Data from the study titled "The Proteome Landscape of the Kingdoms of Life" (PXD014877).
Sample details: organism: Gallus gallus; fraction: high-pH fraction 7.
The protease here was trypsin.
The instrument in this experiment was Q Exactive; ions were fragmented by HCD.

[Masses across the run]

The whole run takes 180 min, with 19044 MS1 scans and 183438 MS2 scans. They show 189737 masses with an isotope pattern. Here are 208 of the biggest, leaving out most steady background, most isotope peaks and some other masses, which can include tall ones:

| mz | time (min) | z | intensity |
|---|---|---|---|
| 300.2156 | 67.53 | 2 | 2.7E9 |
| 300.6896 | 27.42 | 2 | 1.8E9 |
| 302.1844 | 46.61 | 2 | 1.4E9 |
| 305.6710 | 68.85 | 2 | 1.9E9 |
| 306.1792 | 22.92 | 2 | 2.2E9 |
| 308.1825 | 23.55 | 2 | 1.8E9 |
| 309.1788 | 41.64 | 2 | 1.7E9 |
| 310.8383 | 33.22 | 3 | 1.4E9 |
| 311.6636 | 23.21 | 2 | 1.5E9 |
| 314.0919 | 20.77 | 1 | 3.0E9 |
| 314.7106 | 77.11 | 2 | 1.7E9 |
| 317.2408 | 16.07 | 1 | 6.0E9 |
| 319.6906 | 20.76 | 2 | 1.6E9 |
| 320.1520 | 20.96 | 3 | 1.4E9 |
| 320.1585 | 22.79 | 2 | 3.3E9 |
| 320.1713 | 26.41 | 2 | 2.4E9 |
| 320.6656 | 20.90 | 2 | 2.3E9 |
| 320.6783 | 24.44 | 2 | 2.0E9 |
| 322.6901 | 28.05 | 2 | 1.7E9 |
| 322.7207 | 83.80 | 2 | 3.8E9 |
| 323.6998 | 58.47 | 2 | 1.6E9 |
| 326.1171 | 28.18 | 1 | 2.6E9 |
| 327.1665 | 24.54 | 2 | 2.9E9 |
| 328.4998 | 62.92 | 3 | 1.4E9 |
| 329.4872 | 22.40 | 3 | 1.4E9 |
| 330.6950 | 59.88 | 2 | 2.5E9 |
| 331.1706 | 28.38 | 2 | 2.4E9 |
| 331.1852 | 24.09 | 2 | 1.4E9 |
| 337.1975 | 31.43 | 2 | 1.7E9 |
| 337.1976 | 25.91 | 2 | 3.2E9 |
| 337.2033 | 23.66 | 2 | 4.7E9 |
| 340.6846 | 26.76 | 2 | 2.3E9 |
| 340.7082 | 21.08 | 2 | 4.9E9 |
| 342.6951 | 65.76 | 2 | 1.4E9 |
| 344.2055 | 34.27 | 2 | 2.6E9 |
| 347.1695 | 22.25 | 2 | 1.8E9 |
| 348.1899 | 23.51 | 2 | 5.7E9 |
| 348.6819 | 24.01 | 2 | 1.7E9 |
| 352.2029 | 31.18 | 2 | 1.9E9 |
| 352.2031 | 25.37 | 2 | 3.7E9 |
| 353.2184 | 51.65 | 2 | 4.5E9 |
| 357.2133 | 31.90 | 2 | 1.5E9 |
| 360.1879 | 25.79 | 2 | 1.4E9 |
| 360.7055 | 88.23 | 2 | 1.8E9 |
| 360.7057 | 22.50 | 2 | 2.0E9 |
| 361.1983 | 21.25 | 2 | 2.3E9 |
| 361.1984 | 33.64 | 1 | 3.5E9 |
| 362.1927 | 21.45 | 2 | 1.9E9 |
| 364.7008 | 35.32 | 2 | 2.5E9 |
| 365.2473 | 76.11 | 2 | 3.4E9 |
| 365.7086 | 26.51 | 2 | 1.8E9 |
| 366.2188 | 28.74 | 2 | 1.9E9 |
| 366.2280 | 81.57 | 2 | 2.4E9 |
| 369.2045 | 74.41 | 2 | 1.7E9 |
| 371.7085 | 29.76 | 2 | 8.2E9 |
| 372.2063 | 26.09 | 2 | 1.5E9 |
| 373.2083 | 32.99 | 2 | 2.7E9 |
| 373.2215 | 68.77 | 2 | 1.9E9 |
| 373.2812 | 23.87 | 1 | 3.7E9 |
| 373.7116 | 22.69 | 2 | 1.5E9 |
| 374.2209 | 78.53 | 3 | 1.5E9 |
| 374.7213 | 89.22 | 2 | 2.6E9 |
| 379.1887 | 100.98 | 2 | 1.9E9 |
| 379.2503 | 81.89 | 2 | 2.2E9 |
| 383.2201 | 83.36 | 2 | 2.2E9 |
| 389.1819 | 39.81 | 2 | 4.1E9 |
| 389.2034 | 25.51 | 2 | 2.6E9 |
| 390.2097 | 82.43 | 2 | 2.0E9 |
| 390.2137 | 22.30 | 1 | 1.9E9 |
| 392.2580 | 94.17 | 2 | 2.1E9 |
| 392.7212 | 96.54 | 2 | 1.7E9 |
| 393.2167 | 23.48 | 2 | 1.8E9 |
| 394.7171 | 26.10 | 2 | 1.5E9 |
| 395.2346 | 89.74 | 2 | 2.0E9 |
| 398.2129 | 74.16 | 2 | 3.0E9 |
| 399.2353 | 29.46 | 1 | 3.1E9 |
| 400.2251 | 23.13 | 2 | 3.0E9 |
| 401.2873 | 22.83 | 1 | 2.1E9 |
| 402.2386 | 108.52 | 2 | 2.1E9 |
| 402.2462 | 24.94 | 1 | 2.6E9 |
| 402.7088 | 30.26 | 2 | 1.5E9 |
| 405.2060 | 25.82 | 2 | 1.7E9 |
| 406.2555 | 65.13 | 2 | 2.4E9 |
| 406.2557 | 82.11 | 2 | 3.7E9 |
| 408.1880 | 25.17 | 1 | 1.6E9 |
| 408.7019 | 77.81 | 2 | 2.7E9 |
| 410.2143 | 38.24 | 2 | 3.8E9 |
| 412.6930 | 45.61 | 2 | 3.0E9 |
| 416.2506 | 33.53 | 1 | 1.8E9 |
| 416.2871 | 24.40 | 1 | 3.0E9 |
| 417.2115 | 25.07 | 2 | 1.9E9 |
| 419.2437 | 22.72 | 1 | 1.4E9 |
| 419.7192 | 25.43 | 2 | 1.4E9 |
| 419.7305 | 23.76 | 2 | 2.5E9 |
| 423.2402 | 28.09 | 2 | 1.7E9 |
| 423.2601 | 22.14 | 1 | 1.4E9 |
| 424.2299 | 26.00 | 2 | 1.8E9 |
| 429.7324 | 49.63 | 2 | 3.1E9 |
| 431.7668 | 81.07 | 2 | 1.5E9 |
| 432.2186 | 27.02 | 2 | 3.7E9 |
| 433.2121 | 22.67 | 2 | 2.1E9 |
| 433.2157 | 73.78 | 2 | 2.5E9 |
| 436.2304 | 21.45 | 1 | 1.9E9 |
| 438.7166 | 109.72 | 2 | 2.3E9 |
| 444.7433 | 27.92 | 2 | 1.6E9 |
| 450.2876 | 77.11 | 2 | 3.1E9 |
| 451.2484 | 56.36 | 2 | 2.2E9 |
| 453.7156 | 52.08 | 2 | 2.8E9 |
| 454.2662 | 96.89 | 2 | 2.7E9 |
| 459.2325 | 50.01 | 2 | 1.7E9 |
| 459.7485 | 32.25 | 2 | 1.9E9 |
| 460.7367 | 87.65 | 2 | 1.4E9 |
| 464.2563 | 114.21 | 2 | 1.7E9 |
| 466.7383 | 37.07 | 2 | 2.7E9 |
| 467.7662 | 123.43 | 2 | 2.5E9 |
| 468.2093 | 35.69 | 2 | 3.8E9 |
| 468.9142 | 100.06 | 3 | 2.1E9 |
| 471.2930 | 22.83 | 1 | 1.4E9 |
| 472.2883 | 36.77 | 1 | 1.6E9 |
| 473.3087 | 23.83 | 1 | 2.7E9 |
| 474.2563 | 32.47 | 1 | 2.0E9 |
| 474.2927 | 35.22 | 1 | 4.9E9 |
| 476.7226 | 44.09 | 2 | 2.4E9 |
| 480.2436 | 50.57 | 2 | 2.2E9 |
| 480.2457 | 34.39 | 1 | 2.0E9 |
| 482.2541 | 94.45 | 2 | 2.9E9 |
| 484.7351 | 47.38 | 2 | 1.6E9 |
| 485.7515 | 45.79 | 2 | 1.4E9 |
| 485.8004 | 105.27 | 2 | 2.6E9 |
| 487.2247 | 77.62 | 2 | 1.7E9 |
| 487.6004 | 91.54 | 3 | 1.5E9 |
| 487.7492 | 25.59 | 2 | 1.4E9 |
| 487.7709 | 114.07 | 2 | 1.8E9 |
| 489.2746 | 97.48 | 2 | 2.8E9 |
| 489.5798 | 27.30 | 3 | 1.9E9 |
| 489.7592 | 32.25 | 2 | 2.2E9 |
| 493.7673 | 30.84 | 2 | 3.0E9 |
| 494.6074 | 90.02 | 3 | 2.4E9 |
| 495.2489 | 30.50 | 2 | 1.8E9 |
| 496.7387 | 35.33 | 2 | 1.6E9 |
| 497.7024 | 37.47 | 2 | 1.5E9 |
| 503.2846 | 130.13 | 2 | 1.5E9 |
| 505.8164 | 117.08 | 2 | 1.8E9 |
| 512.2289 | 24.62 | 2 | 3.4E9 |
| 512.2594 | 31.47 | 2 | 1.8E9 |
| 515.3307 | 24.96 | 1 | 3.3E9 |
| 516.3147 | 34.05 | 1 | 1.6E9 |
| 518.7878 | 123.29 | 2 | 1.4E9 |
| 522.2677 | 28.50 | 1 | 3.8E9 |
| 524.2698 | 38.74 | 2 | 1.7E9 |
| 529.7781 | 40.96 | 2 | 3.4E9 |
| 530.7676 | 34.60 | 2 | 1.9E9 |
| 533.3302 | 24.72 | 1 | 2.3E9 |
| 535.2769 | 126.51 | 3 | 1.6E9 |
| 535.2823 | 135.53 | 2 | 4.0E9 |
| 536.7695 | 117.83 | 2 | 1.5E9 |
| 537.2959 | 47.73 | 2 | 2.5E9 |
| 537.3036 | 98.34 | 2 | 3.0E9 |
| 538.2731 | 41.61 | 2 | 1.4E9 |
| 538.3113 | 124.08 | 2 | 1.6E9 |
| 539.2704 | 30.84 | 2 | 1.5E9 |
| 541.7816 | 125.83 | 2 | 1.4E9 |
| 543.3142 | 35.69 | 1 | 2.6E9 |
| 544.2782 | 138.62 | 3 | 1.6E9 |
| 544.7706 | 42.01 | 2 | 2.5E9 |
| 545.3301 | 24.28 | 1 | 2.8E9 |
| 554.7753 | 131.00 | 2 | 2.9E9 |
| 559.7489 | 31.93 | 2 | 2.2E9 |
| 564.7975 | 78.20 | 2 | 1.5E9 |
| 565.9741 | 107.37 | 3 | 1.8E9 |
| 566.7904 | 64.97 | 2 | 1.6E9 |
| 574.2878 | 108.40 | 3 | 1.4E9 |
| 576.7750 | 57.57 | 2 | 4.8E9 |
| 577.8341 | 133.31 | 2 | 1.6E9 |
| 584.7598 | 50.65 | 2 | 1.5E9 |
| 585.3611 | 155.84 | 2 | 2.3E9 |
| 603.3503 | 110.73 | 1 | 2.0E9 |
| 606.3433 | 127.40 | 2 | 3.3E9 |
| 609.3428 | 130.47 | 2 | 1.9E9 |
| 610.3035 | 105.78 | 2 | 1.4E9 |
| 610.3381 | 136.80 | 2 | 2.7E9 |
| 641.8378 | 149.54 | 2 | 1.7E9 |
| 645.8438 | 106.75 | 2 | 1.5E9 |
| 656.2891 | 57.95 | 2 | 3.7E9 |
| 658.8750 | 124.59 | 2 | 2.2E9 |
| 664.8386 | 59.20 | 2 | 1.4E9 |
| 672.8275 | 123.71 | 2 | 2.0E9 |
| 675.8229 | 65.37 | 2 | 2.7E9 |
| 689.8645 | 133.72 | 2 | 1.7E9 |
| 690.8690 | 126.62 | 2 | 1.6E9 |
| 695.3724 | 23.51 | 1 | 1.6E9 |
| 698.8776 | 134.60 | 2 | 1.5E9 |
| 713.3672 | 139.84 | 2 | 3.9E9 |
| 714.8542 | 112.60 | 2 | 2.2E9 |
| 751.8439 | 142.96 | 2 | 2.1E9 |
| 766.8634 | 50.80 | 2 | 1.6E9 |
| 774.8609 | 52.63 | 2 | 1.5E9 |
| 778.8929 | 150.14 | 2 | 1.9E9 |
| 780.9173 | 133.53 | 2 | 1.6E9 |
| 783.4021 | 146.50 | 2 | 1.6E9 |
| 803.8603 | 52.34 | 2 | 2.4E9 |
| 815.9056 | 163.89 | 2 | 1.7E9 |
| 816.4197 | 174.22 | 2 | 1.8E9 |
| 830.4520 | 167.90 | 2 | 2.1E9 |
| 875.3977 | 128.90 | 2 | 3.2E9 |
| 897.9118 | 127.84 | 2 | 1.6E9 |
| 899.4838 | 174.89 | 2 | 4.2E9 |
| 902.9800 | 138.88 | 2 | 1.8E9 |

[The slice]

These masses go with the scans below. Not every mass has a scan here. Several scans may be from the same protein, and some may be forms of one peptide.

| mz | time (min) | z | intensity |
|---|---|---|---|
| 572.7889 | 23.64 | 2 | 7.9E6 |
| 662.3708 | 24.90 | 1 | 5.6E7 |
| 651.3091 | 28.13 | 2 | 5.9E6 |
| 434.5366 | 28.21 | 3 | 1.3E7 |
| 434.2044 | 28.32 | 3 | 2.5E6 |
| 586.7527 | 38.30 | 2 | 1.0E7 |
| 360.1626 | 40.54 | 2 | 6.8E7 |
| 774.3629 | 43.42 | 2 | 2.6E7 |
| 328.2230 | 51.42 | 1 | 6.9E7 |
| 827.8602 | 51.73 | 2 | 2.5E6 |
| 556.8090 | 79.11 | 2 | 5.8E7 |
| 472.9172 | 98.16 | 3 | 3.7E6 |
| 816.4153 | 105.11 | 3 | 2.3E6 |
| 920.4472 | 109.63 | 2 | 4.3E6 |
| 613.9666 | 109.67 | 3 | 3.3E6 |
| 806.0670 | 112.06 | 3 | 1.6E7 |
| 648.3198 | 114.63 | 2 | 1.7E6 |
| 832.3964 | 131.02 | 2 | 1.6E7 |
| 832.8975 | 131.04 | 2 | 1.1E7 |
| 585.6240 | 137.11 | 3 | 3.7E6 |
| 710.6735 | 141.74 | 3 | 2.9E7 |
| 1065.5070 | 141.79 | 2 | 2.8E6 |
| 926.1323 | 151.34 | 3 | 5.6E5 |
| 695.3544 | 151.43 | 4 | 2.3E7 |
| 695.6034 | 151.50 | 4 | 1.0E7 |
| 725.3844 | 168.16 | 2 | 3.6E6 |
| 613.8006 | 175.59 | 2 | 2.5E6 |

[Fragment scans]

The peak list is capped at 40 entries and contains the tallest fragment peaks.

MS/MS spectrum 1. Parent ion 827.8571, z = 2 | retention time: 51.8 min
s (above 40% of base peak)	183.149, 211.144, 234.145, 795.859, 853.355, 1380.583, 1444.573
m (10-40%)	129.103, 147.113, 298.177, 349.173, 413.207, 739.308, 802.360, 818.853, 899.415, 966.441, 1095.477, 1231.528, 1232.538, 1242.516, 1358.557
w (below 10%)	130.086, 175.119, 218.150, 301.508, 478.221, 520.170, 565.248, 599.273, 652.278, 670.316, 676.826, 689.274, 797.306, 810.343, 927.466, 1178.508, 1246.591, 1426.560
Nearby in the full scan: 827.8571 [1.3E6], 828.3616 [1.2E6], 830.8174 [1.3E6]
Interpretation: PLSDM[+15.9949]ELNSSSEDSK
Probability: 0.99
From: Zinc finger protein 609 (ZNF609, A0A8V0ZWE7)
Fragment matches: 129.10 = y1-18 | 130.09 = y1-17 | 147.11 = y1 | 183.15 = a2 | 211.14 = b2 | 234.15 = y2 | 298.18 = b3 | 349.17 = y3 | 413.21 = b4 | 478.22 = y4 | 565.25 = y5 | 652.28 = y6 | 689.27 = b6 | 739.31 = y7 | 795.86 = p-64^2+ | 802.36 = b7 | 818.85 = p-18^2+ | 853.36 = y8 | 966.44 = y9 | 1095.48 = y10 | 1242.52 = y11 | 1380.58 = y13-64 | 1426.56 = y13-18 | 1444.57 = y13

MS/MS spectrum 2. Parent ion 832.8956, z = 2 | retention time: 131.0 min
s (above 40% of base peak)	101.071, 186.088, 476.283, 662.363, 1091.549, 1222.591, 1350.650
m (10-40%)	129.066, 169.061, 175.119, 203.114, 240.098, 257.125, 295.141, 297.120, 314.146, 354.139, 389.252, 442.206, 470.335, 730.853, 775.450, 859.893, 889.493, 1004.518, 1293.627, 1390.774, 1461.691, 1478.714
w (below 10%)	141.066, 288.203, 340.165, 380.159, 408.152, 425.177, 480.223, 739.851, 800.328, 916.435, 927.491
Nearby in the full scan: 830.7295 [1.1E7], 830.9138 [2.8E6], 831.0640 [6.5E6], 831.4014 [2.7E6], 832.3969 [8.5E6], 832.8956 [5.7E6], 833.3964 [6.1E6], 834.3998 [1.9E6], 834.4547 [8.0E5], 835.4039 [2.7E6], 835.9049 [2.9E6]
Interpretation: GQQGAMSDNIWSTLR as its M+1 isotope
Probability: 0.99
From: Peroxisomal targeting signal 1 receptor (PEX5, Q5ZMQ9)
Fragment matches: 101.07 = imm. Q | 129.07 = internal-GA | 169.06 = b2-17 | 175.12 = y1 | 186.09 = b2 | 257.13 = internal-QQ | 288.20 = y2 | 297.12 = b3-17 | 314.15 = b3 | 354.14 = b4-17 | 389.25 = y3 | 425.18 = b5-17 | 442.21 = b5 | 476.28 = y4 | 662.36 = y5 | 730.85 = y13-18^2+ | 739.85 = y13^2+ | 775.45 = y6 | 889.49 = y7 | 1004.52 = y8 | 1091.55 = y9 | 1222.59 = y10 | 1293.63 = y11 | 1350.65 = y12 | 1461.69 = y13-17 | 1478.71 = y13

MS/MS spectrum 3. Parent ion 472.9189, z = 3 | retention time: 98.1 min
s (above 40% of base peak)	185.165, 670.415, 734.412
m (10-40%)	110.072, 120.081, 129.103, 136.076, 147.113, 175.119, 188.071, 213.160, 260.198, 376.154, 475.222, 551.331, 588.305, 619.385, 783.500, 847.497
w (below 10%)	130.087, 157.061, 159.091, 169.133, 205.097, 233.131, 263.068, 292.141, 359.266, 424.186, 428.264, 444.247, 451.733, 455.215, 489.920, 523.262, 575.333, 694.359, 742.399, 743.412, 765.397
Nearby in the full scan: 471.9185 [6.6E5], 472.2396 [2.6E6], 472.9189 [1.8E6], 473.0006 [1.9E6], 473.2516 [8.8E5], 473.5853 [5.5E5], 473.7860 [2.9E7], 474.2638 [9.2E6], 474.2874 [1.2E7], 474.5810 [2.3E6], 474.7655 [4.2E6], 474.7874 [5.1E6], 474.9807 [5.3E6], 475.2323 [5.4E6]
Interpretation: M[+15.9949]LYVPVM[+15.9949]PGHIK
Probability: 0.80
Not ruled out: anything else - 0.20
From: Ubiquitin-like modifier-activating enzyme 6 (UBA6, A0A8V0XNP1), if the peptide is right
Fragment matches: 110.07 = imm. H | 129.10 = y1-18 | 130.09 = y1-17 | 136.08 = imm. Y | 147.11 = y1 | 233.13 = a2 | 260.20 = y2 | 523.26 = b4 | 551.33 = y5

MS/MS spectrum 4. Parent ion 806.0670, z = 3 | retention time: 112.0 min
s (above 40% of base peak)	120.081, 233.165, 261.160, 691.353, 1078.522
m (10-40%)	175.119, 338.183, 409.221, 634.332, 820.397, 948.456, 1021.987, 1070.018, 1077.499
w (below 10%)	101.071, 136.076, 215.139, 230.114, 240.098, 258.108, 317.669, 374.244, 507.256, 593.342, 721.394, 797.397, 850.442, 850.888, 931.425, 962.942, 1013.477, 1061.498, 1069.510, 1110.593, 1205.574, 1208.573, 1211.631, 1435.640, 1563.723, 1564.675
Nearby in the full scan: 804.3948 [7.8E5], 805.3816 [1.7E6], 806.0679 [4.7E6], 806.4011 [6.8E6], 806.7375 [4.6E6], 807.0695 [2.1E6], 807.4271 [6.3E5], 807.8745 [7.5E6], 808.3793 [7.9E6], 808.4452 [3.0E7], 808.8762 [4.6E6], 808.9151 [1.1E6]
Interpretation: FILTQLHQETQEQEGPQAYR
Probability: 0.99
From: PAN2-PAN3 deadenylation complex catalytic subunit PAN2 (PAN2, Q5F450)
Fragment matches: 101.07 = imm. Q | 120.08 = imm. F | 136.08 = imm. Y | 175.12 = y1 | 215.14 = internal-LT | 230.11 = internal-TQ | 233.17 = a2 | 240.10 = internal-QE-18 | 258.11 = internal-QE | 261.16 = b2 | 317.67 = y5^2+ | 338.18 = y2 | 374.24 = b3 | 409.22 = y3 | 634.33 = y5 | 691.35 = y6 | 820.40 = y7 | 850.89 = y14^2+ | 931.43 = y8-17 | 948.46 = y8 | 962.94 = y16-17^2+ | 1013.48 = y17-17^2+ | 1021.99 = y17^2+ | 1069.51 = y18-18^2+ | 1070.02 = y18-17^2+ | 1077.50 = y9 | 1078.52 = y18^2+ | 1110.59 = b9 | 1435.64 = y12

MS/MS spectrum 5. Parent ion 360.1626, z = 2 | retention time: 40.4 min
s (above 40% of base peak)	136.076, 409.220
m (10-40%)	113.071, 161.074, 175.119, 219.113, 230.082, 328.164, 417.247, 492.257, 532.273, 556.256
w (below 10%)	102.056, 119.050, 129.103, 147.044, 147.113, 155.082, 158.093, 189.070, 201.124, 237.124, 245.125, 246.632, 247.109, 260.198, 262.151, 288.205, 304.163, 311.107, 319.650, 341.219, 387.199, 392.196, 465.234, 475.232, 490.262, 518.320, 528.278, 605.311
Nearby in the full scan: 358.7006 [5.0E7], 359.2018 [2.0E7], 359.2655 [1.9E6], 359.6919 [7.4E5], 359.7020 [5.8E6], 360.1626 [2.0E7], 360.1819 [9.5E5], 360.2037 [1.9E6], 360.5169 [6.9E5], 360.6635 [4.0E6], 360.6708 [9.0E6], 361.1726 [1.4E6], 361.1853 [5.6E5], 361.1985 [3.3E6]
Interpretation: not identified

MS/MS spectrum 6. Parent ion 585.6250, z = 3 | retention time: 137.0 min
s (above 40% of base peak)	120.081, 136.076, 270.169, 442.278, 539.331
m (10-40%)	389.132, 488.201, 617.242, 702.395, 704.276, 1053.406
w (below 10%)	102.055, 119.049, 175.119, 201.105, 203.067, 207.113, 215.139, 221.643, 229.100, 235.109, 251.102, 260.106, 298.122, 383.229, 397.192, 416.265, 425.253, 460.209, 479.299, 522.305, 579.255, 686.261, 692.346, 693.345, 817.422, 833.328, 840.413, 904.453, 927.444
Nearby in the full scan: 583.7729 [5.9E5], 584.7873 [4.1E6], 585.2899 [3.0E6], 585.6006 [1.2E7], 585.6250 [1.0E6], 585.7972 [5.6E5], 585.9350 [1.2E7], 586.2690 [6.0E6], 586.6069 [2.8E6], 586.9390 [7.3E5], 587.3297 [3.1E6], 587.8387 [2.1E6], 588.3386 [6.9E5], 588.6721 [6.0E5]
Interpretation: no reliable match

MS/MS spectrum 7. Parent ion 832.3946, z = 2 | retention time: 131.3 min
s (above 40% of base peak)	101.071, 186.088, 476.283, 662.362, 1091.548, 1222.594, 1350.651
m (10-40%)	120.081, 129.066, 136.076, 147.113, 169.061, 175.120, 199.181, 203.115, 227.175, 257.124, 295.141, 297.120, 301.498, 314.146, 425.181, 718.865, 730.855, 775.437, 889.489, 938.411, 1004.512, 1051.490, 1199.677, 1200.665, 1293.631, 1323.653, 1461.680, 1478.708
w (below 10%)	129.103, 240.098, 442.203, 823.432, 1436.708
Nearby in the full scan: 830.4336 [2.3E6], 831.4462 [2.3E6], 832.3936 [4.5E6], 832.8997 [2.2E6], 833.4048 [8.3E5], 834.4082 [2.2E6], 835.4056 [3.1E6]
Interpretation: GQQGAMSDNIWSTLR
Probability: 0.99
From: Peroxisomal targeting signal 1 receptor (PEX5, Q5ZMQ9)
Fragment matches: 101.07 = imm. Q | 129.07 = internal-GA | 169.06 = b2-17 | 175.12 = y1 | 186.09 = b2 | 257.12 = internal-QQ | 297.12 = b3-17 | 314.15 = b3 | 425.18 = b5-17 | 442.20 = b5 | 476.28 = y4 | 662.36 = y5 | 730.86 = y13-18^2+ | 775.44 = y6 | 889.49 = y7 | 1004.51 = y8 | 1091.55 = y9 | 1222.59 = y10 | 1293.63 = y11 | 1350.65 = y12 | 1461.68 = y13-17 | 1478.71 = y13

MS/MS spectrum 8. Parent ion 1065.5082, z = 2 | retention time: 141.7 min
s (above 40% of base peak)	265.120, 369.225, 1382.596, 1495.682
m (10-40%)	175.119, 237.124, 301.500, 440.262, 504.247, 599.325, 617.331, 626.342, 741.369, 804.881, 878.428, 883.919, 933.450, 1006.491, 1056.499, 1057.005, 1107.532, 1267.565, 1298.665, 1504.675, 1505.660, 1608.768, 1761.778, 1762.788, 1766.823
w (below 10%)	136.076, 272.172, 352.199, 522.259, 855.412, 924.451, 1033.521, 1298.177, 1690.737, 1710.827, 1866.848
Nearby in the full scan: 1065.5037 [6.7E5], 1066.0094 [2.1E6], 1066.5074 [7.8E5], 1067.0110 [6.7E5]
Interpretation: TYVGTLLDC[+57.0215]TQHDWAPPR
Probability: 0.99
From: Zinc finger protein 609 (ZNF609, A0A8V0ZWE7)
Fragment matches: 136.08 = imm. Y | 175.12 = y1 | 237.12 = a2 | 265.12 = b2 | 272.17 = y2 | 352.20 = y3-17 | 369.23 = y3 | 440.26 = y4 | 504.25 = b5-18 | 522.26 = b5 | 617.33 = b6-18 | 626.34 = y5 | 741.37 = y6 | 804.88 = y13^2+ | 855.41 = y14^2+ | 878.43 = y7 | 883.92 = y15^2+ | 924.45 = y16-18^2+ | 933.45 = y16^2+ | 1006.49 = y8 | 1056.50 = p-18^2+ | 1057.01 = p-17^2+ | 1107.53 = y9 | 1267.57 = y10 | 1382.60 = y11 | 1495.68 = y12 | 1504.68 = b13 | 1608.77 = y13 | 1690.74 = b14 | 1761.78 = b15 | 1762.79 = b15 M+1 | 1766.82 = y15

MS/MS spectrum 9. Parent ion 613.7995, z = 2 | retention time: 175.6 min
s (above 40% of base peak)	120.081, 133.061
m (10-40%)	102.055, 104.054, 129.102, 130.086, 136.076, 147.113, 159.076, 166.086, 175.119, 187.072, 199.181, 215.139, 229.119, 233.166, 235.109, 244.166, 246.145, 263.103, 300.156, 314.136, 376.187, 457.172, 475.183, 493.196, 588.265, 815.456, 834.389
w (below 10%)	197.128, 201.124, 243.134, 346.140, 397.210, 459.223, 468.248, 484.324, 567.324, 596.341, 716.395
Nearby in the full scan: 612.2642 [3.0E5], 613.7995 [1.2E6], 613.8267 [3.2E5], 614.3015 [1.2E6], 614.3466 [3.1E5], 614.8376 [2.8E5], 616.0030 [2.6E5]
Interpretation: EDFTLLDFIN
Probability: 0.85
Not ruled out: anything else - 0.15
From: Ubiquitin-like modifier-activating enzyme 6 (UBA6, A0A8V0XNP1)
Fragment matches: 102.06 = a1 | 120.08 = imm. F | 133.06 = y1 | 197.13 = internal-TL-18 | 215.14 = internal-TL | 229.12 = y2-17 | 235.11 = internal-DF-28 | 246.15 = y2 | 263.10 = internal-DF | 376.19 = y3-17 | 475.18 = b4-18 | 493.20 = b4 | 588.27 = b5-18 | 716.40 = y6-18 | 834.39 = b7

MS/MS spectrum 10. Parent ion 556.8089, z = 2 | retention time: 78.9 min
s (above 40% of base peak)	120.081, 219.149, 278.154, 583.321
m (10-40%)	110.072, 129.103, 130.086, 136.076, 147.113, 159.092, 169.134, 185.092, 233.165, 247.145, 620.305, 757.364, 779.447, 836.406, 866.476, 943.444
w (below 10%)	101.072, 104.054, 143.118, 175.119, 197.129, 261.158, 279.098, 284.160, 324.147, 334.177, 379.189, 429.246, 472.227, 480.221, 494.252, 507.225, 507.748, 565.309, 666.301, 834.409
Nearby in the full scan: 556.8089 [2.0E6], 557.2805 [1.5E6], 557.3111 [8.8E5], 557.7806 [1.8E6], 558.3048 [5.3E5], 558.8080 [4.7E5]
Interpretation: FVSPVPGPQGK
Probability: 0.99
From: Zinc finger protein 609 (ZNF609, A0A8V0ZWE7)
Fragment matches: 101.07 = imm. Q | 120.08 = imm. F | 129.10 = y1-18 | 130.09 = y1-17 | 147.11 = y1 | 169.13 = internal-PV-28 | 185.09 = internal-SP | 197.13 = internal-PV | 219.15 = a2 | 247.15 = b2 | 284.16 = internal-VSP | 334.18 = b3 | 429.25 = y4 | 583.32 = y6 | 779.45 = y8 | 866.48 = y9
Probable co-eluting peptide: VAWHINDMK/2 at m/z 557.28, with 278.15 = y2 | 494.25 = b4 | 507.23 = y4 | 620.31 = y5 | 757.36 = y6 | 836.41 = b7 | 943.44 = y7

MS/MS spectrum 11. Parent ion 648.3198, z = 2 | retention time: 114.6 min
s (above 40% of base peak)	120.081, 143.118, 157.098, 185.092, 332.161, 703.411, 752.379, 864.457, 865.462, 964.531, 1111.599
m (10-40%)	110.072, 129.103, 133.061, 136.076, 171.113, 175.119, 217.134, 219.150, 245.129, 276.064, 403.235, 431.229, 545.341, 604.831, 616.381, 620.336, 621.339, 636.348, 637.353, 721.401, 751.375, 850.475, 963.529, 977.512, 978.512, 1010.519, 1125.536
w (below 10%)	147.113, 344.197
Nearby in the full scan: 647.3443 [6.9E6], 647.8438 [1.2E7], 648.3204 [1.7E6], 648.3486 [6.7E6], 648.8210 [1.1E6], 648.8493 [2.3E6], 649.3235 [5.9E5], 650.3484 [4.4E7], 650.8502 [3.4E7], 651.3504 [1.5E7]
Interpretation: AVDC[+57.0215]FSAALSVR
Probability: 0.90
From: Peroxisomal targeting signal 1 receptor (PEX5, Q5ZMQ9)
Fragment matches: 120.08 = imm. F | 143.12 = a2 | 171.11 = b2 | 175.12 = y1 | 344.20 = y3-17 | 545.34 = y5 | 616.38 = y6 | 703.41 = y7 | 850.48 = y8 | 1010.52 = y9 | 1125.54 = y10

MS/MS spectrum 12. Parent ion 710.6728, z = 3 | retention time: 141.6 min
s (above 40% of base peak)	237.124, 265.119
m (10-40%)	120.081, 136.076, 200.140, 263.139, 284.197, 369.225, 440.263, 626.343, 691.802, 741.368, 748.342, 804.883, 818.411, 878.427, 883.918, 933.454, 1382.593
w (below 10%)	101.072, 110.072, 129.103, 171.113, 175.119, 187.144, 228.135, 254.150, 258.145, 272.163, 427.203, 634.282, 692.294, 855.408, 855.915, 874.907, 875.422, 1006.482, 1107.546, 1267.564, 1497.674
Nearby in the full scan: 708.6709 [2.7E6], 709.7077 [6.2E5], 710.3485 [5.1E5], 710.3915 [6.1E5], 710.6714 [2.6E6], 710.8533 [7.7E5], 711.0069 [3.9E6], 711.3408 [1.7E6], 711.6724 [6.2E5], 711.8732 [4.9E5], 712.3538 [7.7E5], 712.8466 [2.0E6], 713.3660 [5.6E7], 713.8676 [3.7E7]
Same neutral mass as scan 8, at another charge and at about the same time. The peaks in common include that scan's y8, y9, y10, y11, y13^2+, y14^2+, y15^2+ and y16^2+.
Interpretation: TYVGTLLDC[+57.0215]TQHDWAPPR
Probability: 0.99
From: Zinc finger protein 609 (ZNF609, A0A8V0ZWE7)
Fragment matches: 101.07 = imm. Q | 110.07 = imm. H | 136.08 = imm. Y | 175.12 = y1 | 237.12 = a2 | 254.15 = internal-GTL-18 | 258.15 = internal-VGT | 263.14 = internal-YV | 265.12 = b2 | 272.16 = internal-GTL | 369.23 = y3 | 440.26 = y4 | 626.34 = y5 | 634.28 = y10^2+ | 691.80 = y11^2+ | 741.37 = y6 | 748.34 = y12^2+ | 804.88 = y13^2+ | 855.41 = y14^2+ | 855.92 = y14^2+ M+1 | 874.91 = y15-18^2+ | 878.43 = y7 | 883.92 = y15^2+ | 933.45 = y16^2+ | 1006.48 = y8 | 1107.55 = y9 | 1267.56 = y10 | 1382.59 = y11

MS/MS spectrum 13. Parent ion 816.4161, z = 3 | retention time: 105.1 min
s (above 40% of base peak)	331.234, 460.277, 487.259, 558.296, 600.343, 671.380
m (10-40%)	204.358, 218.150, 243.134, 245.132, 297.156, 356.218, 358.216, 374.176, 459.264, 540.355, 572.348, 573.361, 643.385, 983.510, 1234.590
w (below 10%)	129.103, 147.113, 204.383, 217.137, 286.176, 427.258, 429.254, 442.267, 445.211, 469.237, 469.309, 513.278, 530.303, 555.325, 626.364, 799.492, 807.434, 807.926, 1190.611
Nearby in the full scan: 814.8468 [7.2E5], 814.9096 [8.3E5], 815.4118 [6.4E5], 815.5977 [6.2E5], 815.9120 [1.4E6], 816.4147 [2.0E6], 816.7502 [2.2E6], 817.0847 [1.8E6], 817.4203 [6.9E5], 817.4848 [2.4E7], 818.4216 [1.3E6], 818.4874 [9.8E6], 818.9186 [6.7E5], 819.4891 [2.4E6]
Interpretation: PFLATSNAIINC[+57.0215]RNGETQEAIK
Probability: 0.90
Fragment matches: 129.10 = y1-18 | 147.11 = y1 | 217.14 = a2 | 245.13 = b2 | 286.18 = internal-LAT | 331.23 = y3 | 358.22 = b3 | 429.25 = b4 | 442.27 = y4-18 | 460.28 = y4 | 530.30 = b5 | 671.38 = y6-18

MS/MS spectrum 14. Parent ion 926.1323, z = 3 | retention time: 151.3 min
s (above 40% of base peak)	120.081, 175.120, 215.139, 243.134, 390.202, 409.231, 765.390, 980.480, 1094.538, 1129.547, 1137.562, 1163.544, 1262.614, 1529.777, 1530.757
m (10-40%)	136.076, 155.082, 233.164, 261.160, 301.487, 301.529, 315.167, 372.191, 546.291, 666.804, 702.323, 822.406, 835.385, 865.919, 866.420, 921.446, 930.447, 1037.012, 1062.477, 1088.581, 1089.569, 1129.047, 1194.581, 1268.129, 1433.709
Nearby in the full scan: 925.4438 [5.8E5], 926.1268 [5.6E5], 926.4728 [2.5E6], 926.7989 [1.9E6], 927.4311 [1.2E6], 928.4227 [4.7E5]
Interpretation: EIFISNITQSNPGIVTC[+57.0215]LENHPHR
Probability: 0.99
From: Ubiquitin-like modifier-activating enzyme 6 (UBA6, A0A8V0XNP1)
Fragment matches: 120.08 = imm. F | 155.08 = internal-PG | 175.12 = y1 | 215.14 = a2 | 233.16 = internal-IF-28 | 243.13 = b2 | 261.16 = internal-IF | 315.17 = internal-ISN | 372.19 = b3-18 | 390.20 = b3 | 409.23 = y3 | 546.29 = y4 | 765.39 = y13^2+ | 822.41 = y14^2+ | 865.92 = y15^2+ | 866.42 = y15^2+ M+1 | 921.45 = y16-17^2+ | 980.48 = y17^2+ | 1037.01 = y18^2+ | 1062.48 = y8 | 1129.05 = y20-17^2+ | 1129.55 = y20-17^2+ M+1 | 1137.56 = y20^2+ | 1163.54 = y9 | 1262.61 = y10 | 1529.78 = y13

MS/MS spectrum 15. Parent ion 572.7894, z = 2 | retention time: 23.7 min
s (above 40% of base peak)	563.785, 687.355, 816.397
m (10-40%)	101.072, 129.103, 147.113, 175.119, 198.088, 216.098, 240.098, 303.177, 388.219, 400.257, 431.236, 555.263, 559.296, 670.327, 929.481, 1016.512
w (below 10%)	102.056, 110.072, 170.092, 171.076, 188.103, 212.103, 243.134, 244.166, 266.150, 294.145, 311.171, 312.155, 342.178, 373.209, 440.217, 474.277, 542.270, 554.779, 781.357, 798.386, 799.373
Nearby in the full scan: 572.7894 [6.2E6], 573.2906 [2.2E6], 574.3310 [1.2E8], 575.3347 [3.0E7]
Interpretation: QSLEQQQQR
Probability: 0.99
From: Zinc finger protein 609 (ZNF609, A0A8V0ZWE7)
Fragment matches: 101.07 = a1 | 102.06 = imm. E | 175.12 = y1 | 188.10 = a2 | 198.09 = b2-18 | 216.10 = b2 | 243.13 = internal-LE | 303.18 = y2 | 311.17 = b3-18 | 312.16 = b3-17 | 431.24 = y3 | 440.22 = b4-18 | 542.27 = y4-17 | 559.30 = y4 | 563.79 = p-18^2+ | 670.33 = y5-17 | 687.36 = y5 | 798.39 = y6-18 | 799.37 = y6-17 | 816.40 = y6 | 929.48 = y7 | 1016.51 = y8

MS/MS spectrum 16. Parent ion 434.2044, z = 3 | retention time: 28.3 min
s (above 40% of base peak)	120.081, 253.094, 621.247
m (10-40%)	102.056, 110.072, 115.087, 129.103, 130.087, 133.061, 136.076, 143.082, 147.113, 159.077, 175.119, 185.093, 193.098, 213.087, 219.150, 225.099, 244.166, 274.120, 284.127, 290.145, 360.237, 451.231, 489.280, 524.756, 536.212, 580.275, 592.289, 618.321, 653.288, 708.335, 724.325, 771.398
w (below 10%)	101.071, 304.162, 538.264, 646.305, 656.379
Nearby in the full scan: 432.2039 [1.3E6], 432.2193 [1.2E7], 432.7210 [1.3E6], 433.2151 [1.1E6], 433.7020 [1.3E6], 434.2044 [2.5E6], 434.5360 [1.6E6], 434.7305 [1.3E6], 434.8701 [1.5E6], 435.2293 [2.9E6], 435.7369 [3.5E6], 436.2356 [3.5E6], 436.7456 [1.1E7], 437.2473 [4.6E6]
Interpretation: DHPDAFEEGRK
Probability: 0.90
From: Peroxisomal targeting signal 1 receptor (PEX5, Q5ZMQ9)
Fragment matches: 102.06 = imm. E | 110.07 = imm. H | 120.08 = imm. F | 129.10 = y1-18 | 130.09 = y1-17 | 147.11 = y1 | 225.10 = a2 | 253.09 = b2 | 284.13 = internal-PDA | 360.24 = y3 | 489.28 = y4 | 524.76 = y9^2+ | 536.21 = b5 | 618.32 = y5

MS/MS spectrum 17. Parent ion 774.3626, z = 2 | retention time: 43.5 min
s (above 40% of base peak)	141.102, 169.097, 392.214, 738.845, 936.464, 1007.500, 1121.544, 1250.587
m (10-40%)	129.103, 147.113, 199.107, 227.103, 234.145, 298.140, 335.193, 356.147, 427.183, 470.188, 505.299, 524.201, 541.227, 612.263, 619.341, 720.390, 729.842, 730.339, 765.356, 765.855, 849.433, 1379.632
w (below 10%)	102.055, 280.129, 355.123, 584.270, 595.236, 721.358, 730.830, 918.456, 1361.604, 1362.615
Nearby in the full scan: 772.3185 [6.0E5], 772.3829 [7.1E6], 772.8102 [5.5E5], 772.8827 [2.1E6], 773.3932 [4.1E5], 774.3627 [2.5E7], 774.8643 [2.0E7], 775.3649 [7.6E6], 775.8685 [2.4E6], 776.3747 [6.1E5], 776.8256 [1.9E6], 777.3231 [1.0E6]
Interpretation: APEENASETNLGTSK
Probability: 0.99
From: Peroxisomal targeting signal 1 receptor (PEX5, Q5ZMQ9)
Fragment matches: 102.06 = imm. E | 129.10 = y1-18 | 141.10 = a2 | 147.11 = y1 | 169.10 = b2 | 199.11 = internal-PE-28 | 227.10 = internal-PE | 234.15 = y2 | 280.13 = b3-18 | 298.14 = b3 | 335.19 = y3 | 356.15 = internal-PEE | 392.21 = y4 | 427.18 = b4 | 470.19 = internal-PEEN | 505.30 = y5 | 524.20 = b5-17 | 541.23 = b5 | 584.27 = a6 | 595.24 = b6-17 | 612.26 = b6 | 619.34 = y6 | 720.39 = y7 | 729.84 = y14-18^2+ | 730.34 = y14-17^2+ | 738.85 = y14^2+ | 765.36 = p-18^2+ | 765.86 = p-17^2+ | 849.43 = y8 | 918.46 = y9-18 | 936.46 = y9 | 1007.50 = y10 | 1121.54 = y11 | 1250.59 = y12 | 1362.62 = y13-17 | 1379.63 = y13

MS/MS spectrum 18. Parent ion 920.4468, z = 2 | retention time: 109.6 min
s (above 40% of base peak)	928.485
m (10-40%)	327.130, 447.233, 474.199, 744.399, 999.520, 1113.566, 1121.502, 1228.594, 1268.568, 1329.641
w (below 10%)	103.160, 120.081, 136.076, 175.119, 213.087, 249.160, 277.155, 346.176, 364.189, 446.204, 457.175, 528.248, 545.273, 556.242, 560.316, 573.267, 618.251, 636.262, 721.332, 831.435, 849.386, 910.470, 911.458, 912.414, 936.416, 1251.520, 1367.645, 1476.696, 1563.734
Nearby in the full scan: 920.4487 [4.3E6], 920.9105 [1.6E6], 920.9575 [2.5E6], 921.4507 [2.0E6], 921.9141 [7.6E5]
Interpretation: IYSFTDNAPSPSIGGASR
Probability: 0.99
From: Zinc finger protein 609 (ZNF609, A0A8V0ZWE7)
Fragment matches: 120.08 = imm. F | 136.08 = imm. Y | 175.12 = y1 | 249.16 = a2 | 277.16 = b2 | 346.18 = b3-18 | 364.19 = b3 | 447.23 = y5 | 560.32 = y6 | 744.40 = y8 | 831.44 = y9 | 910.47 = y10-18 | 912.41 = b8 | 928.49 = y10 | 999.52 = y11 | 1113.57 = y12 | 1228.59 = y13 | 1329.64 = y14 | 1476.70 = y15 | 1563.73 = y16

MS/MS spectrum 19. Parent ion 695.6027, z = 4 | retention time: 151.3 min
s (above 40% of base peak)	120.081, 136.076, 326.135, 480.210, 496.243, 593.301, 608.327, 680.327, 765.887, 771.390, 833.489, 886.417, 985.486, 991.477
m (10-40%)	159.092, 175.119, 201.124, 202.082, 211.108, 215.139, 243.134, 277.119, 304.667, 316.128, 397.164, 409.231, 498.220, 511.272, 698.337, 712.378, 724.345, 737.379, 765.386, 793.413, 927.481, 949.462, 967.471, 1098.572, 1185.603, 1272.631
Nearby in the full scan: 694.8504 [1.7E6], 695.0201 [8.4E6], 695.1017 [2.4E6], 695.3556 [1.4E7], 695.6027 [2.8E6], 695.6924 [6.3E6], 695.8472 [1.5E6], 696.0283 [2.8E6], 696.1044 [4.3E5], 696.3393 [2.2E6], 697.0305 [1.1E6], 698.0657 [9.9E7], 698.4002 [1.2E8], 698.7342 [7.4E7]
Interpretation: EIFISNITQSNPGIVTC[+57.0215]LENHPHR as its M+3 isotope
Probability: 0.55
Not ruled out: anything else - 0.45
From: Ubiquitin-like modifier-activating enzyme 6 (UBA6, A0A8V0XNP1), if the peptide is right
Fragment matches: 120.08 = imm. F | 175.12 = y1 | 215.14 = a2 | 243.13 = b2 | 409.23 = y3 | 765.39 = y13^2+ | 765.89 = y13^2+ M+1 | 1185.60 = y21-17^2+

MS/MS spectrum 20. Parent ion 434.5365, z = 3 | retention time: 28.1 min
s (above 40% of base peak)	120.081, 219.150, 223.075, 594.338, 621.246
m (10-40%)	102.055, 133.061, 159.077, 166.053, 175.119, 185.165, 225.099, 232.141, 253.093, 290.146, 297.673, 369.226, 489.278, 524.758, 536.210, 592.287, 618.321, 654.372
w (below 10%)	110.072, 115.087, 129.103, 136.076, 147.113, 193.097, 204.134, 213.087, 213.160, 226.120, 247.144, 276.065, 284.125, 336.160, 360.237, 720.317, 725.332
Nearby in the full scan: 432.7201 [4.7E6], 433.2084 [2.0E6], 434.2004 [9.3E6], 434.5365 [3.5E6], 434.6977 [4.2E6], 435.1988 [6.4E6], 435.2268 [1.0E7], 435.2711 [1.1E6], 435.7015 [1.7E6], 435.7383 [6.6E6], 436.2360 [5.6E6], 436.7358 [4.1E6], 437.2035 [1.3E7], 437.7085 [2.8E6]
Interpretation: DHPDAFEEGRK as its M+1 isotope
Probability: 0.99
From: Peroxisomal targeting signal 1 receptor (PEX5, Q5ZMQ9)
Fragment matches: 102.06 = imm. E | 110.07 = imm. H | 120.08 = imm. F | 129.10 = y1-18 | 147.11 = y1 | 225.10 = a2 | 253.09 = b2 | 284.13 = internal-PDA | 360.24 = y3 | 489.28 = y4 | 524.76 = y9^2+ | 536.21 = b5 | 618.32 = y5

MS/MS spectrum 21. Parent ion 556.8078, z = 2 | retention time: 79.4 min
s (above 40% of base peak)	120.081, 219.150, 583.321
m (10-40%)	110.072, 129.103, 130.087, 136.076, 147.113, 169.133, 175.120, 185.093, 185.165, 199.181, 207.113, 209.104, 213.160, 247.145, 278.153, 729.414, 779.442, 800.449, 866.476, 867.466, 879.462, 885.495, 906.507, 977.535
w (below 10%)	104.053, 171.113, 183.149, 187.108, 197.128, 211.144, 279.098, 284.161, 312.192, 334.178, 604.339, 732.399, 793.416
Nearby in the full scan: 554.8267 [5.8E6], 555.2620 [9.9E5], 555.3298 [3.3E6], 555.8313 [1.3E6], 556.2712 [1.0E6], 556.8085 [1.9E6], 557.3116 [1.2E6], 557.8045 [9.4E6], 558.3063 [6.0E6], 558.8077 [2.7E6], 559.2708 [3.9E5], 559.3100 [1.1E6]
The same precursor as scan 10. Shared peaks include scan 10's b2, b3, y1, y6, y8 and y9.
Interpretation: FVSPVPGPQGK
Probability: 0.90
From: Zinc finger protein 609 (ZNF609, A0A8V0ZWE7)
Fragment matches: 120.08 = imm. F | 129.10 = y1-18 | 130.09 = y1-17 | 147.11 = y1 | 169.13 = internal-PV-28 | 185.09 = internal-SP | 187.11 = y2-17 | 197.13 = internal-PV | 219.15 = a2 | 247.15 = b2 | 284.16 = internal-VSP | 334.18 = b3 | 583.32 = y6 | 779.44 = y8 | 866.48 = y9

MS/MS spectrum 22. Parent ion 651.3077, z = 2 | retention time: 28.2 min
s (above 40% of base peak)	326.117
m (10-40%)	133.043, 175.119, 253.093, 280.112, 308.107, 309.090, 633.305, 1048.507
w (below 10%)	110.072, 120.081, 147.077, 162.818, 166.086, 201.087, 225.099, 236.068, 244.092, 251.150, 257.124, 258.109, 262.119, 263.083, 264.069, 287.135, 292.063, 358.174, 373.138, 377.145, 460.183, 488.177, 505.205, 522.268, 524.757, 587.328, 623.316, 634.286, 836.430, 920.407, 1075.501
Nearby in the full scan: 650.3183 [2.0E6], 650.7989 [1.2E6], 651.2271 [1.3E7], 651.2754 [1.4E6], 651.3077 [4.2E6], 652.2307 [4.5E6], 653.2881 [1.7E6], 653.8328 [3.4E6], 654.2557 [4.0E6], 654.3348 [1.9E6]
Interpretation: not identified

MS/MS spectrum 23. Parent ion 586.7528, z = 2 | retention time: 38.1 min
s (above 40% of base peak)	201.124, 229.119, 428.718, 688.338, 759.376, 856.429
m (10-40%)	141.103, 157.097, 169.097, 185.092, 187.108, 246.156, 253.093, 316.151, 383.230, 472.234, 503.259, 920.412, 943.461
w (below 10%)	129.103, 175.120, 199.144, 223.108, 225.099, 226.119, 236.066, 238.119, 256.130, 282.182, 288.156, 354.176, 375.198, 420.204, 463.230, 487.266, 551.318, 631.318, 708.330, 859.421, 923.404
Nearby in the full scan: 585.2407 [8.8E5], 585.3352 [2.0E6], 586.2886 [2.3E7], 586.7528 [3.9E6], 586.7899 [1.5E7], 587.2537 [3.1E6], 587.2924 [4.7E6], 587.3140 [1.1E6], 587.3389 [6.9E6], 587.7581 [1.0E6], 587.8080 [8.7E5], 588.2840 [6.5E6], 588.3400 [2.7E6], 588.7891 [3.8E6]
Interpretation: DHPDAFEEGR
Probability: 0.50
Not ruled out: anything else - 0.50
From: Peroxisomal targeting signal 1 receptor (PEX5, Q5ZMQ9), if the peptide is right
Fragment matches: 175.12 = y1 | 225.10 = a2 | 253.09 = b2 | 708.33 = y6 | 920.41 = y8

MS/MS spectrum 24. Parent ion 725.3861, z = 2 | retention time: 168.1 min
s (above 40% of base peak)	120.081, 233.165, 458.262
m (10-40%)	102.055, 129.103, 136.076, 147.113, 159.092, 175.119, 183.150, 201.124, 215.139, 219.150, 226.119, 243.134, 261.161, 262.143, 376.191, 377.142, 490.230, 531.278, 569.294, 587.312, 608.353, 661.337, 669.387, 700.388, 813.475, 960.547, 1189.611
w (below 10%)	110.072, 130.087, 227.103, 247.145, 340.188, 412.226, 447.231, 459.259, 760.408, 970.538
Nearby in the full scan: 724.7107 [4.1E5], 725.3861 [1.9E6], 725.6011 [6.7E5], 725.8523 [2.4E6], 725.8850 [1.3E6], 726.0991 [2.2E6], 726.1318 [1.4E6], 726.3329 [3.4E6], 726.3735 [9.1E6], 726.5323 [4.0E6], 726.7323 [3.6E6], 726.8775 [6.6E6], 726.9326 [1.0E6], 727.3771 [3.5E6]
Interpretation: LFNDFLIEPVDK
Probability: 0.99
From: PAN2-PAN3 deadenylation complex catalytic subunit PAN2 (PAN2, Q5F450)
Fragment matches: 102.06 = imm. E | 120.08 = imm. F | 129.10 = y1-18 | 130.09 = y1-17 | 147.11 = y1 | 215.14 = internal-IE-28 | 227.10 = internal-EP | 233.17 = a2 | 243.13 = internal-IE | 261.16 = b2 | 262.14 = y2 | 340.19 = internal-IEP | 376.19 = internal-DFL | 458.26 = y4 | 490.23 = b4 | 569.29 = y5-18 | 587.31 = y5 | 700.39 = y6 | 813.48 = y7 | 960.55 = y8 | 1189.61 = y10

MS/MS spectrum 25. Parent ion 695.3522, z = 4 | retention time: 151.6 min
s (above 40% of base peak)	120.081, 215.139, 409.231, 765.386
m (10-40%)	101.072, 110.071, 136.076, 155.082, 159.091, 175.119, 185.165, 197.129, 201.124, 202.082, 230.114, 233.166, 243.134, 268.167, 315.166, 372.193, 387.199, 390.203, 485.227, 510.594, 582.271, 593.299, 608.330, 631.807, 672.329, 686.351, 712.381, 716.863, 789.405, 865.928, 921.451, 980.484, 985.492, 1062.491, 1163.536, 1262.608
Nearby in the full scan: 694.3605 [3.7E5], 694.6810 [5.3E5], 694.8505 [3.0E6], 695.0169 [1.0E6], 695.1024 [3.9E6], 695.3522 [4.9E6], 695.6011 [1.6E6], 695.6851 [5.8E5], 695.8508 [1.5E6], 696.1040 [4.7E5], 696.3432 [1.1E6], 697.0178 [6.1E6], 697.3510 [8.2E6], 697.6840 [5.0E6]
Interpretation: EIFISNITQSNPGIVTC[+57.0215]LENHPHR as its M+2 isotope
Probability: 0.90
From: Ubiquitin-like modifier-activating enzyme 6 (UBA6, A0A8V0XNP1)
Fragment matches: 101.07 = imm. Q | 110.07 = imm. H | 120.08 = imm. F | 155.08 = internal-PG | 175.12 = y1 | 201.12 = internal-IS | 202.08 = internal-SN | 215.14 = a2 | 230.11 = internal-TQ | 243.13 = b2 | 268.17 = internal-PGI | 315.17 = internal-ISN | 372.19 = b3-18 | 390.20 = b3 | 409.23 = y3 | 510.59 = y13^3+ | 582.27 = y9^2+ | 631.81 = y10^2+ | 686.35 = b6-18 | 716.86 = y12^2+ | 765.39 = y13^2+ | 865.93 = y15^2+ | 980.48 = y17^2+ | 1062.49 = y8 | 1163.54 = y9 | 1262.61 = y10

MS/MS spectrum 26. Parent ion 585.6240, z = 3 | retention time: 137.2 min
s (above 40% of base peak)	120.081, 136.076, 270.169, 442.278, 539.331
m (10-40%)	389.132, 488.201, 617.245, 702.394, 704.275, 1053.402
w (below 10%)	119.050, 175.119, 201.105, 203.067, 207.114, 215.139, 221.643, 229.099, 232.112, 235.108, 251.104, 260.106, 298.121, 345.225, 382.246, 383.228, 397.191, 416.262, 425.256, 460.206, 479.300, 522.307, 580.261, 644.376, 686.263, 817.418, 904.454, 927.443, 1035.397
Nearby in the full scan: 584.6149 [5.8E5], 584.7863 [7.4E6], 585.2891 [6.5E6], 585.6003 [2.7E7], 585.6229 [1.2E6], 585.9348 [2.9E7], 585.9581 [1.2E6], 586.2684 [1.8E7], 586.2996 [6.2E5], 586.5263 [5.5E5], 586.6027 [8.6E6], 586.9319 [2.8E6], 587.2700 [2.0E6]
Interpretation: unassigned

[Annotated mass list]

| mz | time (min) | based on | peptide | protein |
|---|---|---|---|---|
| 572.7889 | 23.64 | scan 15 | QSLEQQQQR | ZNF609 |
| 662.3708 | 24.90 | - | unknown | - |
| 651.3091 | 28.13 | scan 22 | unknown | - |
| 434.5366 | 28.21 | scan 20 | DHPDAFEEGRK as its M+1 isotope | PEX5 |
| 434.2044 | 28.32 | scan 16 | DHPDAFEEGRK | PEX5 |
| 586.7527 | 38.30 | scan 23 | DHPDAFEEGR (uncertain) | PEX5, if the peptide is right |
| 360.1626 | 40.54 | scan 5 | unknown | - |
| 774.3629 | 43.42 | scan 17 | APEENASETNLGTSK | PEX5 |
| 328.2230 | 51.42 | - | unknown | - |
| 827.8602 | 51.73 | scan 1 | PLSDM[+15.9949]ELNSSSEDSK | ZNF609 |
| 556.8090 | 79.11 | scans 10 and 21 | FVSPVPGPQGK | ZNF609 |
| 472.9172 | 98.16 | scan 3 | M[+15.9949]LYVPVM[+15.9949]PGHIK (uncertain) | UBA6, if the peptide is right |
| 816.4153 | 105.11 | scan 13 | PFLATSNAIINC[+57.0215]RNGETQEAIK | - |
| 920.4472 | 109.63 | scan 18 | IYSFTDNAPSPSIGGASR | ZNF609 |
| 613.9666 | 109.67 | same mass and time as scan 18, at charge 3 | IYSFTDNAPSPSIGGASR | ZNF609 |
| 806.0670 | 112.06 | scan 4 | FILTQLHQETQEQEGPQAYR | PAN2 |
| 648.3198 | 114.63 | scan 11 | AVDC[+57.0215]FSAALSVR | PEX5 |
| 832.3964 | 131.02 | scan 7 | GQQGAMSDNIWSTLR | PEX5 |
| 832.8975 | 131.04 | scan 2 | GQQGAMSDNIWSTLR as its M+1 isotope | PEX5 |
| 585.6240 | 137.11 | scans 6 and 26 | unknown | - |
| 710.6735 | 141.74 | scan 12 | TYVGTLLDC[+57.0215]TQHDWAPPR | ZNF609 |
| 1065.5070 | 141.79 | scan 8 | TYVGTLLDC[+57.0215]TQHDWAPPR | ZNF609 |
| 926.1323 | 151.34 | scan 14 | EIFISNITQSNPGIVTC[+57.0215]LENHPHR | UBA6 |
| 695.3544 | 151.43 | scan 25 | EIFISNITQSNPGIVTC[+57.0215]LENHPHR as its M+2 isotope | UBA6 |
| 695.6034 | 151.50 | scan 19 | EIFISNITQSNPGIVTC[+57.0215]LENHPHR as its M+3 isotope (uncertain) | UBA6, if the peptide is right |
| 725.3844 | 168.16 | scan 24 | LFNDFLIEPVDK | PAN2 |
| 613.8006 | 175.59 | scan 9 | EDFTLLDFIN | UBA6 |

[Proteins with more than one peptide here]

- Scans 1, 8, 10, 12, 15, 18 and 21: 5 peptides of Zinc finger protein 609 (ZNF609, A0A8V0ZWE7). These scans cover residues 74-84, 338-355, 445-459, 796-813 and 1014-1022 of its 1416 residues.
- Scans 2, 7, 11, 16, 17 and 20: 4 peptides of Peroxisomal targeting signal 1 receptor (PEX5, Q5ZMQ9). These scans cover residues 339-349, 448-462, 513-524 and 600-614 of its 645 residues. Scan 23 may belong here too.
- Scans 4 and 24: 2 peptides of PAN2-PAN3 deadenylation complex catalytic subunit PAN2 (PAN2, Q5F450). These scans cover residues 619-638 and 887-898 of its 1197 residues.
- Scans 9, 14 and 25: 2 peptides of Ubiquitin-like modifier-activating enzyme 6 (UBA6, A0A8V0XNP1). These scans cover residues 201-224 and 950-959 of its 1038 residues. Scans 3 and 19 may belong here too.